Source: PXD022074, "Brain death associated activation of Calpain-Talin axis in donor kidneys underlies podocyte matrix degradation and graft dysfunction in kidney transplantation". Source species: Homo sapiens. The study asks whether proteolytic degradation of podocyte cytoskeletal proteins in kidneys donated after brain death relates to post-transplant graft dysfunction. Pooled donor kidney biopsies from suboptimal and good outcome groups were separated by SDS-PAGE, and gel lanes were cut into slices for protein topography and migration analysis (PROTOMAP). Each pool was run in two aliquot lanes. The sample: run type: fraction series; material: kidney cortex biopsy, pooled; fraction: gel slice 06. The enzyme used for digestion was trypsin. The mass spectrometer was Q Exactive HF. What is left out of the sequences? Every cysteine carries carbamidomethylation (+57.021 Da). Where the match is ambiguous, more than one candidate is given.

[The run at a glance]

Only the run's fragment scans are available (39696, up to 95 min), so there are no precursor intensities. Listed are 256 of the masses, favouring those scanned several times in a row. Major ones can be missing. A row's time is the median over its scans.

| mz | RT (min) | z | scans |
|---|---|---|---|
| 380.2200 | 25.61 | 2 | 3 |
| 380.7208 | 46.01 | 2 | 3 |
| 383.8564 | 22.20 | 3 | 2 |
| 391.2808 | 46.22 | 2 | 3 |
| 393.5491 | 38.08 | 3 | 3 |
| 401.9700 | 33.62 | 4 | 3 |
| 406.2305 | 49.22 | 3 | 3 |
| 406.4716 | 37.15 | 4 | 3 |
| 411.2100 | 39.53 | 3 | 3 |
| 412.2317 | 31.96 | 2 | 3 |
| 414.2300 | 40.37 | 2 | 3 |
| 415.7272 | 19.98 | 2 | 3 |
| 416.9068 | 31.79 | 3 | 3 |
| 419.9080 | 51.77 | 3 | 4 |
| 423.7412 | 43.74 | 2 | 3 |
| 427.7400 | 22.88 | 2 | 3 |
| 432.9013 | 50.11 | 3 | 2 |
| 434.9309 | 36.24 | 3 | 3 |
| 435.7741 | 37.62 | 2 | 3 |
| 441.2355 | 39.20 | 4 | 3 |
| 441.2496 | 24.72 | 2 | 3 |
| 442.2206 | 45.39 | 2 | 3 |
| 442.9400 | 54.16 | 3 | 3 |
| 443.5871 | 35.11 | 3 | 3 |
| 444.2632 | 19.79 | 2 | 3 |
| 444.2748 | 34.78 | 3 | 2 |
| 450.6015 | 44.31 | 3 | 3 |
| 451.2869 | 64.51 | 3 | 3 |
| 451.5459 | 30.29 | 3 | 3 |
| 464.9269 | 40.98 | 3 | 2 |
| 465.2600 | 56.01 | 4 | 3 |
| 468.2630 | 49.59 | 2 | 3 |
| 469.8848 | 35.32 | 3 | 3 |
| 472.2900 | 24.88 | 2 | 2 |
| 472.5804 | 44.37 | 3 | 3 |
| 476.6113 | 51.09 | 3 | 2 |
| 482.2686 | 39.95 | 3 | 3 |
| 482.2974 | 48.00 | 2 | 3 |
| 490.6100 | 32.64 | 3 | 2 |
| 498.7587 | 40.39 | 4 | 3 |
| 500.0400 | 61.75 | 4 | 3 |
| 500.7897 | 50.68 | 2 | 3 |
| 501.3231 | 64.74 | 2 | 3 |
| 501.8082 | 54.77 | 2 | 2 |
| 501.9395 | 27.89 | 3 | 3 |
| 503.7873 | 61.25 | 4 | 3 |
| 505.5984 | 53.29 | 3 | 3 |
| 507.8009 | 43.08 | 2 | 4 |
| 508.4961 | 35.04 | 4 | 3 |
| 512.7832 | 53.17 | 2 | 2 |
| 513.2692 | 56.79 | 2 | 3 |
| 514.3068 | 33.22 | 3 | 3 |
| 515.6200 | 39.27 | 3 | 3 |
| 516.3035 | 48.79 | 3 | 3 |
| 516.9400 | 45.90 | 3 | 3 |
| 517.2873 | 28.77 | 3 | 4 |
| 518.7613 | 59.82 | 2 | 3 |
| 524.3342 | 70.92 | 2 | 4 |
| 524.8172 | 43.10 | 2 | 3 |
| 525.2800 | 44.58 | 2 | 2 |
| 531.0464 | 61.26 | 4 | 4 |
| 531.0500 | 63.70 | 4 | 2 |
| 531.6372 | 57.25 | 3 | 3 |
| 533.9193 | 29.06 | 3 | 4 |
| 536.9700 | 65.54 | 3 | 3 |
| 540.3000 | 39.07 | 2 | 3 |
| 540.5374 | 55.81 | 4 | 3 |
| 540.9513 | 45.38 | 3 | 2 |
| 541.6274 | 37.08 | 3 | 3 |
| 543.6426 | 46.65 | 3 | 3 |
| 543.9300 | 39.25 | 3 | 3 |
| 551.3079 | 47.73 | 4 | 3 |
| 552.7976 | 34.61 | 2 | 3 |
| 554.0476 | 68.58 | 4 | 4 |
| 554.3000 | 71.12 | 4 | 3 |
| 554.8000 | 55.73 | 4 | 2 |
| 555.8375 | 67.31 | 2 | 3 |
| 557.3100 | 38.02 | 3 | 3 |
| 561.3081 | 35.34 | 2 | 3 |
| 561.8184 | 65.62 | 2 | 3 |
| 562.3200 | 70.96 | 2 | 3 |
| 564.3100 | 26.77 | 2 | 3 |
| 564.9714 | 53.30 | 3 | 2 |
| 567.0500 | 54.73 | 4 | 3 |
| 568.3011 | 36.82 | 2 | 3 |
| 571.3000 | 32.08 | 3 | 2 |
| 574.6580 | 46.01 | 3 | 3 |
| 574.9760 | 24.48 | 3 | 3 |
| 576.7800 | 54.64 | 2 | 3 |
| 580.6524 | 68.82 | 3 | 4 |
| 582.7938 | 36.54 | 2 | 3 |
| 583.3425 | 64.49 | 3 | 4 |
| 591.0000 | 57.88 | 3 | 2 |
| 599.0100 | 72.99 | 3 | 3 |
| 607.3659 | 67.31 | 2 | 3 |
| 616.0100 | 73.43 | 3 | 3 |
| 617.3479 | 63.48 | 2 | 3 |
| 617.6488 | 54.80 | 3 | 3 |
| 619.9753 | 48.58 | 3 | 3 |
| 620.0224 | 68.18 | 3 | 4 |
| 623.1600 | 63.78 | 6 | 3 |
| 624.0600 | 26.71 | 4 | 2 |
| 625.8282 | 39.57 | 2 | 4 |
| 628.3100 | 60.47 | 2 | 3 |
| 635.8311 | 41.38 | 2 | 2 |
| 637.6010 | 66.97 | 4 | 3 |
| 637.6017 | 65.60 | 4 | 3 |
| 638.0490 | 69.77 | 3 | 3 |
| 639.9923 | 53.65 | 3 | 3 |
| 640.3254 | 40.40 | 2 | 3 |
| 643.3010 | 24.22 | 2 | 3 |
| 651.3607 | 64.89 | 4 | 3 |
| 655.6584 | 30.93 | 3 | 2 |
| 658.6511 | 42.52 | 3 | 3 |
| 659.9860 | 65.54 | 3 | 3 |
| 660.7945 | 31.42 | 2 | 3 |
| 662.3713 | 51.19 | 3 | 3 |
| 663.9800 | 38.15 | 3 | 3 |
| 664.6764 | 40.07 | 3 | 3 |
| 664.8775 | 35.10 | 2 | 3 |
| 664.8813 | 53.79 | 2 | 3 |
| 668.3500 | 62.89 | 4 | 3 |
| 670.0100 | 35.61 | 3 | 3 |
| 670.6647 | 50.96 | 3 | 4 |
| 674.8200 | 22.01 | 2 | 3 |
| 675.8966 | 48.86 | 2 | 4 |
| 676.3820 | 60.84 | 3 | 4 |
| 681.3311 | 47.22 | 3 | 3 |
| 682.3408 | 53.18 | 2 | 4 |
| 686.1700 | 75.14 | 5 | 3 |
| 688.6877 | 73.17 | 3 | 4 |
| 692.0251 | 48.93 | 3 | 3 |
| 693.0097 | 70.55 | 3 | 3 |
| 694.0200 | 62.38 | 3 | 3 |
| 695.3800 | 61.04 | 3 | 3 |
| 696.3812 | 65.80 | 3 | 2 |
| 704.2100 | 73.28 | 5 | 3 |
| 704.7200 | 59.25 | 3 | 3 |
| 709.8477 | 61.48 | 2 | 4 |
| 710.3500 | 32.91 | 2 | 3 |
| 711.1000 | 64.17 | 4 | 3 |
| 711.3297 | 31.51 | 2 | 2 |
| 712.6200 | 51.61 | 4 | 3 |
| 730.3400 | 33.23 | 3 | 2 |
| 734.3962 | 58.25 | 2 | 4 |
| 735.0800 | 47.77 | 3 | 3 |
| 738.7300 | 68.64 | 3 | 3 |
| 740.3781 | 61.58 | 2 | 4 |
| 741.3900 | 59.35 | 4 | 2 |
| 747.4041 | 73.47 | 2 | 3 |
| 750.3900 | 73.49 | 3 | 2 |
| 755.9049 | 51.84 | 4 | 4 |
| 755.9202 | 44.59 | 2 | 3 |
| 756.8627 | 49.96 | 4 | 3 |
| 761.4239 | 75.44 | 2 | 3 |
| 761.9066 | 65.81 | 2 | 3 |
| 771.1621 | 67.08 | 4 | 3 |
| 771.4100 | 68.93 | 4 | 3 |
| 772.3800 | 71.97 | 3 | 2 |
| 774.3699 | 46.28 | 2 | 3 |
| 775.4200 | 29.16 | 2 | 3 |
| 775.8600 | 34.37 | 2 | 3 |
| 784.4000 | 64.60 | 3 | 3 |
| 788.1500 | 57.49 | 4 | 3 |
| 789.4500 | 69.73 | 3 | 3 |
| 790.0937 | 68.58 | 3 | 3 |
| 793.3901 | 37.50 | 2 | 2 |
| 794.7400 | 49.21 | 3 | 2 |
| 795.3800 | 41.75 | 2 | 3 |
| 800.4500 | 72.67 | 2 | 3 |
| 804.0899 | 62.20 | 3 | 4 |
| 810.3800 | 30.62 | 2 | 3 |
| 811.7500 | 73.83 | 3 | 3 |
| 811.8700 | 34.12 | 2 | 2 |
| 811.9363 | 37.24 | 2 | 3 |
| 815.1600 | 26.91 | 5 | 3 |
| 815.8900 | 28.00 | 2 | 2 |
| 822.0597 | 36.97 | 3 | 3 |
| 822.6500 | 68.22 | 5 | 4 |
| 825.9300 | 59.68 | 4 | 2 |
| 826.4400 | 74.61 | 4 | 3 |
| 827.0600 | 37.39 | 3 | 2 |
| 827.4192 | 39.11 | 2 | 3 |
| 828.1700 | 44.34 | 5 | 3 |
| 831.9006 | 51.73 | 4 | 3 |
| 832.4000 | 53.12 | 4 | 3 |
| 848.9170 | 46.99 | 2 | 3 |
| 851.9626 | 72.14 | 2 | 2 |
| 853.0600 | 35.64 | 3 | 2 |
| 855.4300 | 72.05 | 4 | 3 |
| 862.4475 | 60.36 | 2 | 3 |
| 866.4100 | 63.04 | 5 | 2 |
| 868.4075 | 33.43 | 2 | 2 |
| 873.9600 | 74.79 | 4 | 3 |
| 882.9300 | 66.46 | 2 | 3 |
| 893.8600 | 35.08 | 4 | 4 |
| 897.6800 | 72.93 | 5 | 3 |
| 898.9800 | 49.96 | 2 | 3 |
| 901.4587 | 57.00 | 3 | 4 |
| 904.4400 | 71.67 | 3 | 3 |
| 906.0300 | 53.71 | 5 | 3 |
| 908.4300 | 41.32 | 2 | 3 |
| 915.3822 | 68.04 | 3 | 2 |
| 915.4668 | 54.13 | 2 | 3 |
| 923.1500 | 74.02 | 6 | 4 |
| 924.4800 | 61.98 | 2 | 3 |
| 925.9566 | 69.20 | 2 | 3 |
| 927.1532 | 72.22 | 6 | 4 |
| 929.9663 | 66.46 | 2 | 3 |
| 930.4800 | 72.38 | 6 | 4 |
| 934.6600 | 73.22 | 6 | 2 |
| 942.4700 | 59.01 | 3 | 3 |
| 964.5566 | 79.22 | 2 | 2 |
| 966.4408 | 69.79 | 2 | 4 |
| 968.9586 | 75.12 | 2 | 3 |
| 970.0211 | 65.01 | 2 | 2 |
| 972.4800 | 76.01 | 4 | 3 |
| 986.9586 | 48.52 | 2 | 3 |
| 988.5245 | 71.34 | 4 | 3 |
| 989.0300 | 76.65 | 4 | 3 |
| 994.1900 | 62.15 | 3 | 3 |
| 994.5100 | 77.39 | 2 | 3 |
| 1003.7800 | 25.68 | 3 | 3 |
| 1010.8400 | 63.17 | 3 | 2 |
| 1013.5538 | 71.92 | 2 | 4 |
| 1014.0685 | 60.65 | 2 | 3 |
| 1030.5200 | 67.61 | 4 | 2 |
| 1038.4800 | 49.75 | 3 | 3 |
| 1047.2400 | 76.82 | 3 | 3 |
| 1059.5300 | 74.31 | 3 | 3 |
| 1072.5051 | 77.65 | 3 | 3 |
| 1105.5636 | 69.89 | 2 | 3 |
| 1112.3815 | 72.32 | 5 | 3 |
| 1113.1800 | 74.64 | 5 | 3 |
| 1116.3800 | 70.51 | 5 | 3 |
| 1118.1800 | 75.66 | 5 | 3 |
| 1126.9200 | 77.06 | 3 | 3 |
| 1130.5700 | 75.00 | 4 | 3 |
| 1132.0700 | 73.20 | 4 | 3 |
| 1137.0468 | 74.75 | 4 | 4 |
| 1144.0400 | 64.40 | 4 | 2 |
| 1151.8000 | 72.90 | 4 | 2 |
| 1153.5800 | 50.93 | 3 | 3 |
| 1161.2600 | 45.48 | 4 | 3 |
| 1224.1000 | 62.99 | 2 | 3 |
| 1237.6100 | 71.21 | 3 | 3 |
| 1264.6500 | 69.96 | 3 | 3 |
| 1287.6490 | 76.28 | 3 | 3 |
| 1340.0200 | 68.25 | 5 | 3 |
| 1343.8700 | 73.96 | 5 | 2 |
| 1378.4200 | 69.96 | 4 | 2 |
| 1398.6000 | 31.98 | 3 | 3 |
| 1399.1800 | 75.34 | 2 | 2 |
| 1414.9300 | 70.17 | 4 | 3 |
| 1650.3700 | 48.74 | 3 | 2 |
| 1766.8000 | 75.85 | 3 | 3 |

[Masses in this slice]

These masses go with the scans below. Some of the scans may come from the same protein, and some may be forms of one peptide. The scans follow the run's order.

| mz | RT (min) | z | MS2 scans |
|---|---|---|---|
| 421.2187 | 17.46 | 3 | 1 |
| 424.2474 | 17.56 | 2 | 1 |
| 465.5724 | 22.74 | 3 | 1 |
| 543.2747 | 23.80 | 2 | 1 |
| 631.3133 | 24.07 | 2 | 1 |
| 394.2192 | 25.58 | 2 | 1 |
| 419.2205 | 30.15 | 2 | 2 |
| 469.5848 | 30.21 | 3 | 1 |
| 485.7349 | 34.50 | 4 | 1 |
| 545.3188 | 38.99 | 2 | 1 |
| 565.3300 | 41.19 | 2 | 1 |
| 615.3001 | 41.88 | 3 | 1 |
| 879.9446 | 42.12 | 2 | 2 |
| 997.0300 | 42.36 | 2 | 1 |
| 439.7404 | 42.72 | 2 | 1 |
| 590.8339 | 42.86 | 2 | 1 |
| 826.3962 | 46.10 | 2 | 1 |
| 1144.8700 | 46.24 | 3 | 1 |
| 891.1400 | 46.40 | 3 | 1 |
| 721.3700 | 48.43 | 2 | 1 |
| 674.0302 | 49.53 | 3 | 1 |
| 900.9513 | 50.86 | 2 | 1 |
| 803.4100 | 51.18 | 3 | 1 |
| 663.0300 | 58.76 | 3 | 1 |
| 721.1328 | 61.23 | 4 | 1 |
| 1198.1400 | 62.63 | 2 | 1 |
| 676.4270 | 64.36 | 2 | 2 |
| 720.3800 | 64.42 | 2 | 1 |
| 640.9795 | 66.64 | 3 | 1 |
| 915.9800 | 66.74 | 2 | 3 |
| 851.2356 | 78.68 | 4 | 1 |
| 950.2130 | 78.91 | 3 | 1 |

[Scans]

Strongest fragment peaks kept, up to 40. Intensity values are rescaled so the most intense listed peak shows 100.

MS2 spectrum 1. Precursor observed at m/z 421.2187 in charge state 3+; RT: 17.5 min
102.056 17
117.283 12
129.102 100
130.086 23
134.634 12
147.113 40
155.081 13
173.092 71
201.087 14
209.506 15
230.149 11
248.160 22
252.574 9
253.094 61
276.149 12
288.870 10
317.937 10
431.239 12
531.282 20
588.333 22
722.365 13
Peak identities: 147.113: y1 +K; 248.160: y2 +T; 431.239: y7++; 531.282: y9++ +AE; 201.087: b2 +AE; 129.102: y1-H2O; 130.086: y1-NH3; 230.149: y2-H2O; 173.092: a2; 102.056: immonium E
Sequence: AEAEAREKETK, 0.90
From: Myosin-9 (MYH9, P35579) (or a close relative)

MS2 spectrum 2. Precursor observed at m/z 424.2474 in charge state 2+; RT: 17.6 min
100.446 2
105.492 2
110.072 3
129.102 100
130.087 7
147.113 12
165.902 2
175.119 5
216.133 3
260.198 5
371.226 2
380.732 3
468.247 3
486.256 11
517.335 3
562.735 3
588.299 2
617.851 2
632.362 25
Peak identities: 147.113: y1 +K; 260.198: y2 +L; 517.335: y4 +EK; 632.362: y5 +D; 380.732: y6++ +K; 216.133: b2 +SK; 588.299: b5 +DEK; 129.102: y1-H2O; 130.087: y1-NH3; 486.256: DEKL internal
Sequence: SKDEKLK, 0.90

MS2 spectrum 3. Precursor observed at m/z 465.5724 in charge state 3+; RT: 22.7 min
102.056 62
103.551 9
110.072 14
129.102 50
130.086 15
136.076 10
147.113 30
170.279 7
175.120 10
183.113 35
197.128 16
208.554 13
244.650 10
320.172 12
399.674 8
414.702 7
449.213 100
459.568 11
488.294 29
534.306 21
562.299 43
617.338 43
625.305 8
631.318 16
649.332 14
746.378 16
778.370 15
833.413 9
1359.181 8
Peak identities: 147.113: y1 +K; 488.294: y4 +GRQ; 244.650: y4++; 617.338: y5 +E; 746.378: y6 +E; 833.413: y7 +S; 320.172: b2 +RY; 449.213: b3 +E; 562.299: b4 +L; 649.332: b5 +S; 778.370: b6 +E; 129.102: y1-H2O; 130.086: y1-NH3; 631.318: b5-H2O; 534.306: a4; 459.568: precursor-H2O+++; 102.056: immonium E; 136.076: immonium Y
Sequence: RYELSEEGRQK, 0.99
From: Inactive phospholipase C-like protein 1 (PLCL1, Q15111)

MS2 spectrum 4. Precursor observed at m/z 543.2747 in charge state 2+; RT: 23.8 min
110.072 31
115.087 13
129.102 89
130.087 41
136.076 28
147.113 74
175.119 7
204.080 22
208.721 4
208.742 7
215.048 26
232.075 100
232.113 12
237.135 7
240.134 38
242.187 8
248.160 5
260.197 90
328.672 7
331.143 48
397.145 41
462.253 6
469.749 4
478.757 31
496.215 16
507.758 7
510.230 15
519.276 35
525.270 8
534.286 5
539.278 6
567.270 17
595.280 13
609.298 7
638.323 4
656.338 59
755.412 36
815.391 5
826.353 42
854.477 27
Peak identities: 147.113: y1 +K; 260.197: y2 +L; 462.253: y4 +SD; 519.276: y5 +G; 656.338: y6 +H; 328.672: y6++; 755.412: y7 +V; 854.477: y8 +V; 507.758: y9++ +C; 232.075: b2 +AC; 331.143: b3 +V; 567.270: b5 +VH; 826.353: b8 +GSD; 129.102: y1-H2O; 130.087: y1-NH3; 242.187: y2-H2O; 638.323: y6-H2O; 204.080: a2; 539.278: a5; 237.135: VH internal; 397.145: HGSD internal; 110.072: immonium H
Sequence: ACVVHGSDLK, 0.99
From: Sodium/potassium-transporting ATPase subunit alpha-1 (ATP1A1, P05023) (or a close relative)

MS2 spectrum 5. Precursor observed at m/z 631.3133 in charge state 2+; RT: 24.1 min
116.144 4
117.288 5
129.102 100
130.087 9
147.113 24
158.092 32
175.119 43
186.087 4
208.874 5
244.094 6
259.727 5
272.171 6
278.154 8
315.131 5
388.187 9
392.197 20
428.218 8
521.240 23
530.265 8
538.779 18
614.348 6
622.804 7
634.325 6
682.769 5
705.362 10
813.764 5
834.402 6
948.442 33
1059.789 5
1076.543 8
Peak identities: 147.113: y1 +K; 278.154: y2 +M; 392.197: y3 +N; 521.240: y4 +E; 634.325: y5 +I; 705.362: y6 +A; 834.402: y7 +E; 948.442: y8 +N; 1076.543: y9 +K; 538.779: y9++; 186.087: b2 +NA; 129.102: y1-H2O; 130.087: y1-NH3; 530.265: y9-NH3++; 158.092: a2; 622.804: precursor-NH3++; 244.094: NE internal; 315.131: NEA internal; 428.218: NEAI internal
Sequence: NAKNEAIENMK, 0.99
From: Inactive phospholipase C-like protein 1 (PLCL1, Q15111)

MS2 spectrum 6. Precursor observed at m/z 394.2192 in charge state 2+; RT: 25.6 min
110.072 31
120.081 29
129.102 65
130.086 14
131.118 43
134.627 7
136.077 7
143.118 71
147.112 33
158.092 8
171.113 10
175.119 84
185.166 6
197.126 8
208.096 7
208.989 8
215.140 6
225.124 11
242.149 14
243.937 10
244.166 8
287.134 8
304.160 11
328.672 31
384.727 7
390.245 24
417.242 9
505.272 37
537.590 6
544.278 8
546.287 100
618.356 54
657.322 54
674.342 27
Peak identities: 147.112: y1 +K; 546.287: y5; 674.342: y6 +Q; 242.149: b2 +LQ; 129.102: y1-H2O; 130.086: y1-NH3; 657.322: y6-NH3; 328.672: y6-H2O++; 225.124: b2-NH3
Sequence: LQGQVDK, 0.55; else LQSTNPK, 0.05
More than one sequence is compatible with the scan.

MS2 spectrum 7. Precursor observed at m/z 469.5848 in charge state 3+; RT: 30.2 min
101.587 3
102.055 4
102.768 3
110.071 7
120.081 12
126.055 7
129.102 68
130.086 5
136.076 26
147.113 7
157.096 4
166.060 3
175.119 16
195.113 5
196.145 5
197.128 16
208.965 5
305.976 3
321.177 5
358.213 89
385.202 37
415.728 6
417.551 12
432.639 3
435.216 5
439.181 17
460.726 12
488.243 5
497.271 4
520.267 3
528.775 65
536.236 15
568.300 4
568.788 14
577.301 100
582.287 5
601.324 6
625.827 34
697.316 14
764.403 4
Peak identities: 175.119: y1 +R; 358.213: y6++; 415.728: y7++ +D; 528.775: y9++ +PE; 385.202: y10+++ +P; 625.827: y11++ +P; 157.096: b2 +GV; 577.301: b6; 520.267: y9-NH3++; 568.300: y10-H2O++; 568.788: y10-NH3++; 129.102: a2; 195.113: PP internal; 197.128: VP internal; 439.181: PPED internal; 536.236: PPPED internal; 102.055: immonium E
Sequence: GVPPPEDLRSPSR, 0.90
From: Pleckstrin homology domain-containing family A member 6 (PLEKHA6, Q9Y2H5)
Looks chimeric with: QLDFNSSK [z=2] - 147.113: y1; 321.177: y3; 435.216: y4; 582.287: y5; 697.316: y6

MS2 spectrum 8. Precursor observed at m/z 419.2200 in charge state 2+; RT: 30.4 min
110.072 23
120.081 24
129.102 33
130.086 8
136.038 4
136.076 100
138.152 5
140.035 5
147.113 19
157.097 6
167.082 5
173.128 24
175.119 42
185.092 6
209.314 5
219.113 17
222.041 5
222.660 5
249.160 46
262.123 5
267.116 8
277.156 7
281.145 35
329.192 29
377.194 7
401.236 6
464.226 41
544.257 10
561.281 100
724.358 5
Peak identities: 175.119: y1 +R; 377.194: y3 +AM; 464.226: y4 +S; 561.281: y5 +P; 281.145: y5++; 277.156: b2 +IY; 544.257: y5-NH3; 249.160: a2; 157.097: PS-CO internal; 167.082: PS-H2O internal; 185.092: PS internal; 136.076: immonium Y
Sequence: IYPSAMR, 0.99
From: Inactive phospholipase C-like protein 1 (PLCL1, Q15111)

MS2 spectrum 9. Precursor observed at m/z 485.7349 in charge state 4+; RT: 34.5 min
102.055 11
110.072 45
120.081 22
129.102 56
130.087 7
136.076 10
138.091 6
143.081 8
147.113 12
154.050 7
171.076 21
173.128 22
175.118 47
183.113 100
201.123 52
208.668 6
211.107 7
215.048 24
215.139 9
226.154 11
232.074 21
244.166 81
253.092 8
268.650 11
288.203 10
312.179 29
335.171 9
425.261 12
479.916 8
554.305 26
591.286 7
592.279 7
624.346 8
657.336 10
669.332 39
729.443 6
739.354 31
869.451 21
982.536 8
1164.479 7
Peak identities: 175.118: y1 +R; 312.179: y2 +H; 425.261: y3 +L; 554.305: y4 +E; 669.332: y5 +D; 335.171: y5++; 869.451: y7 +SL; 982.536: y8 +L; 624.346: y10++ +HK; 268.650: y4-H2O++; 211.107: b2-H2O; 102.055: a1; 201.123: a2; 110.072: immonium H
Sequence: EVSM[Oxidation]DDHKLSLDELHR, 0.99
From: Sodium/potassium-transporting ATPase subunit alpha-1 (ATP1A1, P05023)

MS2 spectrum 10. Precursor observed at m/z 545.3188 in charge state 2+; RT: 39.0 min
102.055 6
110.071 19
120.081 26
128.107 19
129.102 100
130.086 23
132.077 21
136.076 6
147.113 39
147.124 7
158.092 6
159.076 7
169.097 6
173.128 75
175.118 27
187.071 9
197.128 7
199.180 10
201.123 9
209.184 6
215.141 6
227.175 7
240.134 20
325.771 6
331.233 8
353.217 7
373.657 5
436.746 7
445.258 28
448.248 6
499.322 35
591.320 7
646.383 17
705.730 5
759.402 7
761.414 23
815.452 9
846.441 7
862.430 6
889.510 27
Peak identities: 147.113: y1 +K; 331.233: y3 +AL; 499.322: y5 +PA; 646.383: y6 +F; 761.414: y7 +D; 889.510: y8 +K; 445.258: y8++; 201.123: b2 +SI; 591.320: b5 +KDF; 759.402: b7 +PA; 129.102: y1-H2O; 130.086: y1-NH3; 436.746: y8-NH3++; 173.128: a2; 169.097: PA internal; 240.134: PAA internal; 353.217: PAAL internal; 120.081: immonium F
Sequence: SIKDFPAALK, 0.99
From: Solute carrier organic anion transporter family member 4C1 (SLCO4C1, Q6ZQN7)

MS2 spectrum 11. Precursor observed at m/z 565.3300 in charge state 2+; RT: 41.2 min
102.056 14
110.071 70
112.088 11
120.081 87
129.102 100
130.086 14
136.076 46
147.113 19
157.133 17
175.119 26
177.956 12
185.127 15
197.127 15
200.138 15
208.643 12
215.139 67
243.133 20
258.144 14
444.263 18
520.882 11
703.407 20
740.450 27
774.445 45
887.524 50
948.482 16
Peak identities: no assignments
Sequence: no peptide assigned

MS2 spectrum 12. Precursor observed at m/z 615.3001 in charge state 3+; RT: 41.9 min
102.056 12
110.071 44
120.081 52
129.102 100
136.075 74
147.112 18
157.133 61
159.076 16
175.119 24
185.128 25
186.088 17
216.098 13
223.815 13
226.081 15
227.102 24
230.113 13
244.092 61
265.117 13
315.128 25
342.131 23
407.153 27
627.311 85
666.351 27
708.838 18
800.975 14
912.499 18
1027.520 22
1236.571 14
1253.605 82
Peak identities: 147.112: y1 +K; 666.351: y5; 912.499: y7 +FV; 1027.520: y8 +D; 1253.605: y10 +PE; 627.311: y10++; 708.838: y11++ +Y; 185.128: b2 +IA; 129.102: y1-H2O; 1236.571: y10-NH3; 157.133: a2; 186.088: AN internal; 216.098: NE-CO internal; 226.081: NE-H2O internal; 227.102: PE internal; 244.092: NE internal; 315.128: ANE internal; 342.131: PED internal; 407.153: NEY internal; 102.056: immonium E; 120.081: immonium F; 136.075: immonium Y
Sequence: IANEYPEDFVNYNKK, 0.99
From: Inactive phospholipase C-like protein 1 (PLCL1, Q15111)

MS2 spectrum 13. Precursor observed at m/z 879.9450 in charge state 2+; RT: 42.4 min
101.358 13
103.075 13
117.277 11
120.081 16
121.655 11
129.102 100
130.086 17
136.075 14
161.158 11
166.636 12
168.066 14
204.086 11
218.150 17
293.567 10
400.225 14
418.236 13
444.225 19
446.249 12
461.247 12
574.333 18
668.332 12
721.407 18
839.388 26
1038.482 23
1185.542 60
Peak identities: 218.150: y2 +AK; 418.236: y4 +EA; 668.332: y6 +YS; 839.388: y8 +GN; 1038.482: y10 +AQ; 1185.542: y11 +F; 461.247: b4; 574.333: b5 +L; 721.407: b6 +F; 129.102: y1-H2O; 130.086: y1-NH3; 400.225: y4-H2O; 444.225: b4-NH3; 120.081: immonium F; 136.075: immonium Y
Sequence: KFNALFAQGNYSEAAK, 0.90
From: Clathrin heavy chain 1 (CLTC, Q00610)

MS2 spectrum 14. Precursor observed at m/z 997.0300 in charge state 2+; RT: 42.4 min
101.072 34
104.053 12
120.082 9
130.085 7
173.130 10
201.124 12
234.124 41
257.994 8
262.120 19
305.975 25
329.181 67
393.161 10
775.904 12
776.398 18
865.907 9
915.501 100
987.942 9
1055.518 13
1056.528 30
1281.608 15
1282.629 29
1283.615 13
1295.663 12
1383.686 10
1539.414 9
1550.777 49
Peak identities: 915.501: y8; 1295.663: y12; 1550.777: y15 +PAS; 775.904: y15++; 201.124: b2 +SL; 329.181: b3 +Q; 130.085: y1-NH3; 173.130: a2; 101.072: immonium Q
Sequence: SLQLPASPAPDPSPRPAYK selected as M+1, 0.90
From: Pleckstrin homology domain-containing family A member 6 (PLEKHA6, Q9Y2H5)

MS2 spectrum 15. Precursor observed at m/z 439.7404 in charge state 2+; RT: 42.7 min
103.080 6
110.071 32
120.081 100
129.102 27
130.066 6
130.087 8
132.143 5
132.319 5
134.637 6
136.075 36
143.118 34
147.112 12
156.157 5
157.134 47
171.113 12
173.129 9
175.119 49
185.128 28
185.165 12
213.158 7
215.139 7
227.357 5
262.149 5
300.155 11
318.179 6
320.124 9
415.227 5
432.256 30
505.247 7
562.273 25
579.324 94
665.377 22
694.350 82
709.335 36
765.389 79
Peak identities: 175.119: y1 +R; 262.149: y2 +S; 432.256: y4 +GL; 579.324: y5 +F; 694.350: y6 +D; 765.389: y7 +A; 185.128: b2 +IA; 300.155: b3 +D; 415.227: y4-NH3; 157.134: a2; 143.118: GL-CO internal; 171.113: GL internal; 318.179: FGL internal; 320.124: DFG internal; 120.081: immonium F
Sequence: IADFGLSR, 0.99
From: Angiopoietin-1 receptor (TEK, Q02763) (or a close relative)

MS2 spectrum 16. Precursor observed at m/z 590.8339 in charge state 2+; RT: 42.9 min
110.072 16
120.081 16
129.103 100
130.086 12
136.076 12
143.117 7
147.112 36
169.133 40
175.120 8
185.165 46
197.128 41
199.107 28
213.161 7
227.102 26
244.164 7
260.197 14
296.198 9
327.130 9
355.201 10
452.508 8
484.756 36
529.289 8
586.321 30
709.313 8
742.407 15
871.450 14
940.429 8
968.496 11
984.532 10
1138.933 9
Peak identities: 147.112: y1 +K; 260.197: y2 +I; 529.289: y5 +PGD; 586.321: y6 +G; 742.407: y8 +GV; 871.450: y9 +E; 968.496: y10 +P; 484.756: y10++; 213.161: b2 +VL; 129.103: y1-H2O; 130.086: y1-NH3; 185.165: a2; 327.130: GPGD internal
Sequence: VLPEGVGPGDIK, 0.99
From: MHC class II regulatory factor RFX1 (RFX1, P22670)

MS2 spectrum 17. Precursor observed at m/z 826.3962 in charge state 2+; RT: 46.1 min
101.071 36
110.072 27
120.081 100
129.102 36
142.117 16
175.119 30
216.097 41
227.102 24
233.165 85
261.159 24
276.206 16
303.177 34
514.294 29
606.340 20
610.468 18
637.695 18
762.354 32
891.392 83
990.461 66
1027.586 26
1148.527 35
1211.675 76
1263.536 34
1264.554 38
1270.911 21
Peak identities: 175.119: y1 +R; 303.177: y2 +Q; 762.354: y6; 891.392: y7 +E; 990.461: y8 +V; 1148.527: y10 +GT; 261.159: b2 +FL; 233.165: a2; 101.071: immonium Q; 120.081: immonium F
Sequence: FLQDGTVEGCLEQR, 0.90
From: C2 domain-containing protein 5 (C2CD5, Q86YS7)

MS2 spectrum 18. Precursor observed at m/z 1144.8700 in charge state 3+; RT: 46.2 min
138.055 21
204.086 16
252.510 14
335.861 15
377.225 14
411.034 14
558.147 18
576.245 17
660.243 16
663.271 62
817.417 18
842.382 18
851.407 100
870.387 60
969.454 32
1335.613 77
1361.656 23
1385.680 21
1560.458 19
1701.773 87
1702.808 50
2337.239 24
Peak identities: 817.417: y6; 1361.656: y11; 1701.773: y14 +PQD; 851.407: y14++; 1335.613: y24++; 663.271: b6; 842.382: b8-NH3
Sequence: SSM[Oxidation]QNVVPIGEGDSVDVPQDSESQLQEQEKR selected as M+1, 0.60
From: Pleckstrin homology domain-containing family A member 6 (PLEKHA6, Q9Y2H5), if the peptide is right

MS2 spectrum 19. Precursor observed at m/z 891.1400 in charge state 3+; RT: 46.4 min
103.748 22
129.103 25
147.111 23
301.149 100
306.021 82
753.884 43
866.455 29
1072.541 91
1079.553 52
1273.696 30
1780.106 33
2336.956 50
Peak identities: 1072.541: y9; 753.884: y13++; 866.455: y15++ +PQ; 1079.553: y19++; 301.149: b3 +SVN
Sequence: SVNLVLQNAPQPHSLPAQTSHYLR selected as M+1, 0.60
From: SH3 domain and tetratricopeptide repeat-containing protein 1 (SH3TC1, Q8TE82), if the peptide is right

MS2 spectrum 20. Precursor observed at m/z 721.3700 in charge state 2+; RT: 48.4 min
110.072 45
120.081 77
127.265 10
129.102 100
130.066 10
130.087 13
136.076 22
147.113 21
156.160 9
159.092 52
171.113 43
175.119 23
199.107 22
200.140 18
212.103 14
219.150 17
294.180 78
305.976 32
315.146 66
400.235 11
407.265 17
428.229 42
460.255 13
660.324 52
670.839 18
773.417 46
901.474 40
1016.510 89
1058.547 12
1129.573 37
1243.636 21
Peak identities: 175.119: y1 +R; 460.255: y4 +EGV; 660.324: y6 +AE; 773.417: y7 +L; 901.474: y8 +Q; 1016.510: y9 +D; 1129.573: y10 +I; 1243.636: y11 +N; 670.839: y12++ +P; 199.107: b2 +TP; 171.113: a2
Sequence: TPNIDQLAEEGVR, 0.99
From: Arylsulfatase D (ARSD, P51689)

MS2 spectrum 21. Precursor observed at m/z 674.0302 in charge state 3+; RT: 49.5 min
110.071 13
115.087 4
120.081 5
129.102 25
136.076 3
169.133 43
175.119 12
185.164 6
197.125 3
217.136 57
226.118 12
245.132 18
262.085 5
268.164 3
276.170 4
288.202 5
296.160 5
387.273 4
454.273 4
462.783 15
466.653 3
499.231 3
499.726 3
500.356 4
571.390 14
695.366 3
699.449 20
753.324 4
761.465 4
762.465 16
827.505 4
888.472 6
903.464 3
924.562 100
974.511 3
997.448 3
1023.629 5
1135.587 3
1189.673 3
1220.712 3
Peak identities: 175.119: y1 +R; 288.202: y2 +I; 387.273: y3 +V; 500.356: y4 +L; 571.390: y5 +A; 699.449: y6 +Q; 827.505: y7 +Q; 924.562: y8 +P; 462.783: y8++; 1023.629: y9 +V; 888.472: y15++; 245.132: b2 +IM; 997.448: b8; 499.231: b8++; 454.273: y8-NH3++; 1220.712: y11-CH4SO; 217.136: a2; 226.118: PQ internal; 262.085: NM[Oxidation] internal; 276.170: FK internal; 120.081: immonium F
Sequence: IMESFKNM[Oxidation]VPQQALVIR, 0.99
From: Sodium/potassium-transporting ATPase subunit alpha-1 (ATP1A1, P05023) (or a close relative)

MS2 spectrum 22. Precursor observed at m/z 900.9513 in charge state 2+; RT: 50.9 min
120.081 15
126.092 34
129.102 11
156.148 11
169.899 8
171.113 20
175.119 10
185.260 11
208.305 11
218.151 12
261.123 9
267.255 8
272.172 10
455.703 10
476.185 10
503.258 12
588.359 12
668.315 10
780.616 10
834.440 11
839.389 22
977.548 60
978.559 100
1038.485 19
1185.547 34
Compared with scan 13, the neutral mass is about 42.01 Da heavier. Recurring here: scan 13's y2, y8, y10 and y11. Moved by the same mass: that scan's b4 to 503.258.
Peak identities: 218.151: y2 +AK; 668.315: y6; 839.389: y8 +GN; 1038.485: y10 +AQ; 1185.547: y11 +F; 171.113: b1 +[Acetyl]-K; 503.258: b4 +FNA; 834.440: b7 +LFA; 129.102: y1-H2O; 120.081: immonium F
Sequence: [Acetyl]-KFNALFAQGNYSEAAK, 0.85
From: Clathrin heavy chain 1 (CLTC, Q00610)

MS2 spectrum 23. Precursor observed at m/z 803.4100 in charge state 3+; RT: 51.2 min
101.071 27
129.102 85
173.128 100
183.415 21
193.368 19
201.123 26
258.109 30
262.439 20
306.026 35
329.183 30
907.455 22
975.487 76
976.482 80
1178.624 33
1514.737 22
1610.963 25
Peak identities: 907.455: y8; 1178.624: y11 +ASL; 975.487: y19++; 201.123: b2 +TV; 329.183: b3 +Q; 129.102: y1-H2O; 173.128: a2; 258.109: QE internal; 101.071: immonium Q
Sequence: TVQEPQGSMSIAASLVSEDTKTK selected as M+1, 0.60
From: RAB11-binding protein RELCH (RELCH, Q9P260), if the peptide is right

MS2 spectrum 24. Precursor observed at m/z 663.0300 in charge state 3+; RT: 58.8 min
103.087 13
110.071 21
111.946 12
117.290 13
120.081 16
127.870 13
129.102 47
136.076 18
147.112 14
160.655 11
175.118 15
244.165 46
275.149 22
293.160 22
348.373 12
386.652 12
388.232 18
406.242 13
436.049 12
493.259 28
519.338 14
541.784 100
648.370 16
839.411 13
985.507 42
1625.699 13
Peak identities: 147.112: y1 +K; 244.165: y2 +P; 985.507: y9; 493.259: y9++; 541.784: y10++ +P; 293.160: b2 +[Acetyl]-LH; 406.242: b3 +I; 648.370: b5 +IE; 129.102: y1-H2O; 275.149: b2-H2O; 388.232: b3-H2O; 110.071: immonium H; 120.081: immonium F
Sequence: [Acetyl]-LHIIEVGTPPTGNQPFPK, 0.40
From: Clathrin heavy chain 1 (CLTC, Q00610), if the peptide is right

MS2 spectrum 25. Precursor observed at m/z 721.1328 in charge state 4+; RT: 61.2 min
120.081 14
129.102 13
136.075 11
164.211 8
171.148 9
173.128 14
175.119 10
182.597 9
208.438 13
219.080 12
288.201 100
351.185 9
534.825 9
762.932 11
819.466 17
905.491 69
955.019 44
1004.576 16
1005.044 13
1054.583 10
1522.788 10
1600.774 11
Peak identities: 175.119: y1 +R; 288.201: y2 +L; 762.932: y14++; 819.466: y15++ +L; 905.491: y17++ +GD; 955.019: y18++ +V; 1004.576: y19++ +V; 219.080: b2 +MS
Sequence: MSINAEEVVVGDLVEVKGGDRIPADLR, 0.90
From: Sodium/potassium-transporting ATPase subunit alpha-1 (ATP1A1, P05023)

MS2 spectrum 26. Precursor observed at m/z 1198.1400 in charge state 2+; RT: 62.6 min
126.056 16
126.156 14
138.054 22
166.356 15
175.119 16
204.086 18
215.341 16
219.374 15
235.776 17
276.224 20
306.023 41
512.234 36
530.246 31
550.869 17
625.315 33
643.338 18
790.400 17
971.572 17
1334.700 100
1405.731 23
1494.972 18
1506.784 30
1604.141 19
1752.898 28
Peak identities: 175.119: y1 +R; 971.572: y10; 1334.700: y13 +PHE; 1405.731: y14 +A; 1506.784: y15 +T; 530.246: b5; 643.338: b6 +I; 790.400: b7 +F; 512.234: b5-H2O; 625.315: b6-H2O
Sequence: [Acetyl]-ISGETIFVTAPHEATAGIIGVNR, 0.40
From: Clathrin heavy chain 1 (CLTC, Q00610), if the peptide is right

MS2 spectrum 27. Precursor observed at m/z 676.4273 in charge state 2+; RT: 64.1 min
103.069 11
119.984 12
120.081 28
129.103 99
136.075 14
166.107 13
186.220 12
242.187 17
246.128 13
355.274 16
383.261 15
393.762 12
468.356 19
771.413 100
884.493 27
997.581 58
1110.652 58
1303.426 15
Peak identities: 771.413: y6; 884.493: y7 +L; 997.581: y8 +L; 1110.652: y9 +L; 242.187: b2 +LK; 355.274: b3 +L; 468.356: b4 +L
Sequence: LKLLLPWLEAR, 0.90
From: Clathrin heavy chain 1 (CLTC, Q00610)

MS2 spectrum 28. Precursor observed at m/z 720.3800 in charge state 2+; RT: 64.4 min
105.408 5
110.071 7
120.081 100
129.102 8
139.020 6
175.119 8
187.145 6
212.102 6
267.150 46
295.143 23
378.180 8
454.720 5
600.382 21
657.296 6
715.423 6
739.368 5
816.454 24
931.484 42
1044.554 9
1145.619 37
Peak identities: 175.119: y1 +R; 600.382: y5; 816.454: y7 +TD; 931.484: y8 +D; 1044.554: y9 +L; 1145.619: y10 +T; 295.143: b2 +FF; 378.180: b3-H2O; 267.150: a2; 120.081: immonium F
Sequence: FFTLDTDLQALR, 0.99
From: Inactive phospholipase C-like protein 1 (PLCL1, Q15111)

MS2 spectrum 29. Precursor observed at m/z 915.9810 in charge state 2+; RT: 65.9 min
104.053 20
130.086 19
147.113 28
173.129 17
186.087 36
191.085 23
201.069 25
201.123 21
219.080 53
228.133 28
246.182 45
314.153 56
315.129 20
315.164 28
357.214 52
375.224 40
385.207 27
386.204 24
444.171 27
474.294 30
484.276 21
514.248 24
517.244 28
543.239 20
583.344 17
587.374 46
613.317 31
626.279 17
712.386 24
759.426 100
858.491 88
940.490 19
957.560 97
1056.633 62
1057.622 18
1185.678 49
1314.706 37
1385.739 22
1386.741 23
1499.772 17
Peak identities: 147.113: y1 +K; 246.182: y2 +V; 375.224: y3 +E; 474.294: y4 +V; 587.374: y5 +L; 759.426: y7 +GD; 858.491: y8 +V; 957.560: y9 +V; 1056.633: y10 +V; 1185.678: y11 +E; 1314.706: y12 +E; 1385.739: y13 +A; 219.080: b2 +MS; 517.244: b5 +INA; 130.086: y1-NH3; 357.214: y3-H2O; 201.069: b2-H2O; 314.153: b3-H2O; 191.085: a2; 173.129: SI-CO internal; 186.087: NA internal; 201.123: SI internal; 228.133: IN internal; 315.129: NAE internal; 315.164: SIN internal; 385.207: VGDL internal; 386.204: SINA internal; 444.171: NAEE internal; 104.053: immonium M; 1386.741: y13 M+1
Sequence: MSINAEEVVVGDLVEVK, 0.99
From: Sodium/potassium-transporting ATPase subunit alpha-1 (ATP1A1, P05023)

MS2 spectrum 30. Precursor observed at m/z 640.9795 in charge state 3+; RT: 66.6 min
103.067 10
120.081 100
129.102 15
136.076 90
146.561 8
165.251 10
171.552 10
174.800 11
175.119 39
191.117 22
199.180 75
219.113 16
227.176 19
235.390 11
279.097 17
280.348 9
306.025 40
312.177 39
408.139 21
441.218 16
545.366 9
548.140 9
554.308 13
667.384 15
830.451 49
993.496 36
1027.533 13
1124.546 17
Peak identities: 175.119: y1 +R; 312.177: y2 +H; 441.218: y3 +E; 554.308: y4 +I; 667.384: y5 +L; 830.451: y6 +Y; 993.496: y7 +Y; 1124.546: y8 +M; 227.176: b2 +LL; 199.180: a2; 279.097: YD internal; 408.139: YDE internal; 136.076: immonium Y
Sequence: LLYDEYMYYLIEHR, 0.99
From: MHC class II regulatory factor RFX1 (RFX1, P22670)

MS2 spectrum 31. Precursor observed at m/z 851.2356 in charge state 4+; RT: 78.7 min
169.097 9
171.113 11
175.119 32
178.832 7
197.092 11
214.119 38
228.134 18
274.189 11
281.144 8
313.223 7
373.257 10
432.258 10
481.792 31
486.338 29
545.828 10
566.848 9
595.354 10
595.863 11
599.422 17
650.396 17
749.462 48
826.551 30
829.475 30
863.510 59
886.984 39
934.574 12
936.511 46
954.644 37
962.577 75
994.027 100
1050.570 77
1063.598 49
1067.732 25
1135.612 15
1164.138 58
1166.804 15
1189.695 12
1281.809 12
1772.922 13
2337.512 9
Peak identities: 175.119: y1 +R; 274.189: y2 +V; 373.257: y3 +V; 486.338: y4 +L; 599.422: y5 +I; 826.551: y7 +NL; 954.644: y8 +K; 1067.732: y9 +I; 1166.804: y10 +V; 1281.809: y11 +D; 749.462: y13++ +SE; 829.475: y14++ +C; 886.984: y15++ +D; 936.511: y16++ +V; 994.027: y17++ +D; 1050.570: y18++ +L; 1135.612: y20++ +GL; 1164.138: y21++ +G; 1063.598: y29+++; 214.119: b2 +VN; 863.510: b8; 432.258: b8++; 962.577: b9 +V; 481.792: b9++; 566.848: b11++ +IG; 1189.695: b12 +G; 595.354: b12++; 197.092: b2-NH3; 171.113: IG internal; 228.134: NL internal; 650.396: PSRLPV internal
Sequence: VNPSRLPVVIGGLLDVDCSEDVIKNLILVVR, 0.99
From: Clathrin heavy chain 1 (CLTC, Q00610)

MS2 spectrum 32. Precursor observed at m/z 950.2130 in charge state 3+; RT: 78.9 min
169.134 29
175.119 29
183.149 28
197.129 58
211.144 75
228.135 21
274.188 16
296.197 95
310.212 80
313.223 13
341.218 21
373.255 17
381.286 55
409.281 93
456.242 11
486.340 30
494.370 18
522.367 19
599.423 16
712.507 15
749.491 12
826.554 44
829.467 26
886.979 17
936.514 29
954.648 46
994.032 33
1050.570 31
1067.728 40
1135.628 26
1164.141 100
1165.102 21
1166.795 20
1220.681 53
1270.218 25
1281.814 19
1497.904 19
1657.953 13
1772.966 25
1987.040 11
Relative to scan 31, the neutral mass is about 553.30 Da lighter. Recurring here: that scan's y11, y14++, y15++, y16++, y17++, y18++, y20++ and y21++. Shifted by that mass: scan 31's b8 to 310.212 (b3 here), b9 to 409.281 (b4 here).
Peak identities: 175.119: y1 +R; 274.188: y2 +V; 373.255: y3 +V; 486.340: y4 +L; 599.423: y5 +I; 712.507: y6 +L; 826.554: y7 +N; 954.648: y8 +K; 1067.728: y9 +I; 1166.795: y10 +V; 1281.814: y11 +D; 1497.904: y13 +SE; 1657.953: y14 +C; 829.467: y14++; 1772.966: y15 +D; 886.979: y15++; 936.514: y16++ +V; 1987.040: y17 +D; 994.032: y17++; 1050.570: y18++ +L; 1135.628: y20++ +GL; 1164.141: y21++ +G; 1220.681: y22++ +I; 1270.218: y23++ +V; 211.144: b2 +LP; 310.212: b3 +V; 409.281: b4 +V; 522.367: b5 +I; 749.491: b8 +GGL; 183.149: a2; 381.286: a4; 494.370: a5; 169.134: PV-CO internal; 197.129: PV internal; 228.135: NL internal; 296.197: PVV internal; 341.218: NLI internal
Sequence: LPVVIGGLLDVDCSEDVIKNLILVVR, 0.99
From: Clathrin heavy chain 1 (CLTC, Q00610)

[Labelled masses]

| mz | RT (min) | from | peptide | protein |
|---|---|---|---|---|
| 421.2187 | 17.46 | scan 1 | AEAEAREKETK | MYH9 (or a close relative) |
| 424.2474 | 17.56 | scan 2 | SKDEKLK | - |
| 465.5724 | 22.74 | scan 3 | RYELSEEGRQK | PLCL1 |
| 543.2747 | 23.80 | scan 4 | ACVVHGSDLK | ATP1A1 (or a close relative) |
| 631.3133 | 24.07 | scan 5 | NAKNEAIENMK | PLCL1 |
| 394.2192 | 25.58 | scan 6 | LQGQVDK (uncertain) | - |
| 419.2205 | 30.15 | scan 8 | IYPSAMR | PLCL1 |
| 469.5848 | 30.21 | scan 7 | GVPPPEDLRSPSR | PLEKHA6 |
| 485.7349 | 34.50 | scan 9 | EVSM[Oxidation]DDHKLSLDELHR | ATP1A1 |
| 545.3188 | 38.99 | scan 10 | SIKDFPAALK | SLCO4C1 |
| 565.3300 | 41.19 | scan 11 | unassigned | - |
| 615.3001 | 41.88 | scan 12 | IANEYPEDFVNYNKK | PLCL1 |
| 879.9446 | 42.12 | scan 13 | KFNALFAQGNYSEAAK | CLTC |
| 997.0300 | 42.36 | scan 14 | SLQLPASPAPDPSPRPAYK selected as M+1 | PLEKHA6 |
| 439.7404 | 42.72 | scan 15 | IADFGLSR | TEK (or a close relative) |
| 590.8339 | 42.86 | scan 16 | VLPEGVGPGDIK | RFX1 |
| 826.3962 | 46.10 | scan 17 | FLQDGTVEGCLEQR | C2CD5 |
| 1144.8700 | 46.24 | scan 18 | SSM[Oxidation]QNVVPIGEGDSVDVPQDSESQLQEQEKR selected as M+1 (uncertain) | PLEKHA6, if the peptide is right |
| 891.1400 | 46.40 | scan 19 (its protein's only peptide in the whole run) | SVNLVLQNAPQPHSLPAQTSHYLR selected as M+1 (uncertain) | SH3TC1, if the peptide is right (rests on one peptide) |
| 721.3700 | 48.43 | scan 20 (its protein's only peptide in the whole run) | TPNIDQLAEEGVR | ARSD (rests on one peptide) |
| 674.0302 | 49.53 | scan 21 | IMESFKNM[Oxidation]VPQQALVIR | ATP1A1 (or a close relative) |
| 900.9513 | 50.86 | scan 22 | [Acetyl]-KFNALFAQGNYSEAAK | CLTC |
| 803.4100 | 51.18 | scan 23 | TVQEPQGSMSIAASLVSEDTKTK selected as M+1 (uncertain) | RELCH, if the peptide is right |
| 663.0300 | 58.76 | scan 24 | [Acetyl]-LHIIEVGTPPTGNQPFPK (only a guess) | CLTC, if the peptide is right |
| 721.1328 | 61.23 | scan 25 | MSINAEEVVVGDLVEVKGGDRIPADLR | ATP1A1 |
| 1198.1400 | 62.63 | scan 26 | [Acetyl]-ISGETIFVTAPHEATAGIIGVNR (only a guess) | CLTC, if the peptide is right |
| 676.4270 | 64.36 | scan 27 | LKLLLPWLEAR | CLTC |
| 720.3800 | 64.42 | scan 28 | FFTLDTDLQALR | PLCL1 |
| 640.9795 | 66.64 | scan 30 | LLYDEYMYYLIEHR | RFX1 |
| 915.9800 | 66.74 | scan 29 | MSINAEEVVVGDLVEVK | ATP1A1 |
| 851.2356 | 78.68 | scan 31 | VNPSRLPVVIGGLLDVDCSEDVIKNLILVVR | CLTC |
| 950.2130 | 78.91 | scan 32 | LPVVIGGLLDVDCSEDVIKNLILVVR | CLTC |

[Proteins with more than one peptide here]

- Scans 3, 5, 8, 12 and 28: 5 peptides of Inactive phospholipase C-like protein 1 (PLCL1, Q15111). These scans cover residues 134-145, 359-369, 623-637, 642-648 and 1043-1053 of its 1095 residues.
- Scans 4, 9, 21, 25 and 29: 5 peptides of Sodium/potassium-transporting ATPase subunit alpha-1 (ATP1A1, P05023). These scans cover residues 38-53, 157-173, 178-204 and 662-671 of its 1023 residues. 2 of the peptides could also come from a close relative.
- Scans 7 and 14: 2 peptides of Pleckstrin homology domain-containing family A member 6 (PLEKHA6, Q9Y2H5). These scans cover residues 327-339 and 842-860 of its 1048 residues. Scan 18 may belong here too.
- Scans 13, 22, 27, 31 and 32: 4 peptides of Clathrin heavy chain 1 (CLTC, Q00610). These scans cover residues 367-382, 807-837 and 855-865 of its 1675 residues. Scans 24 and 26 may belong here too.
- Scans 16 and 30: 2 peptides of MHC class II regulatory factor RFX1 (RFX1, P22670). These scans cover residues 595-606 and 880-893 of its 979 residues.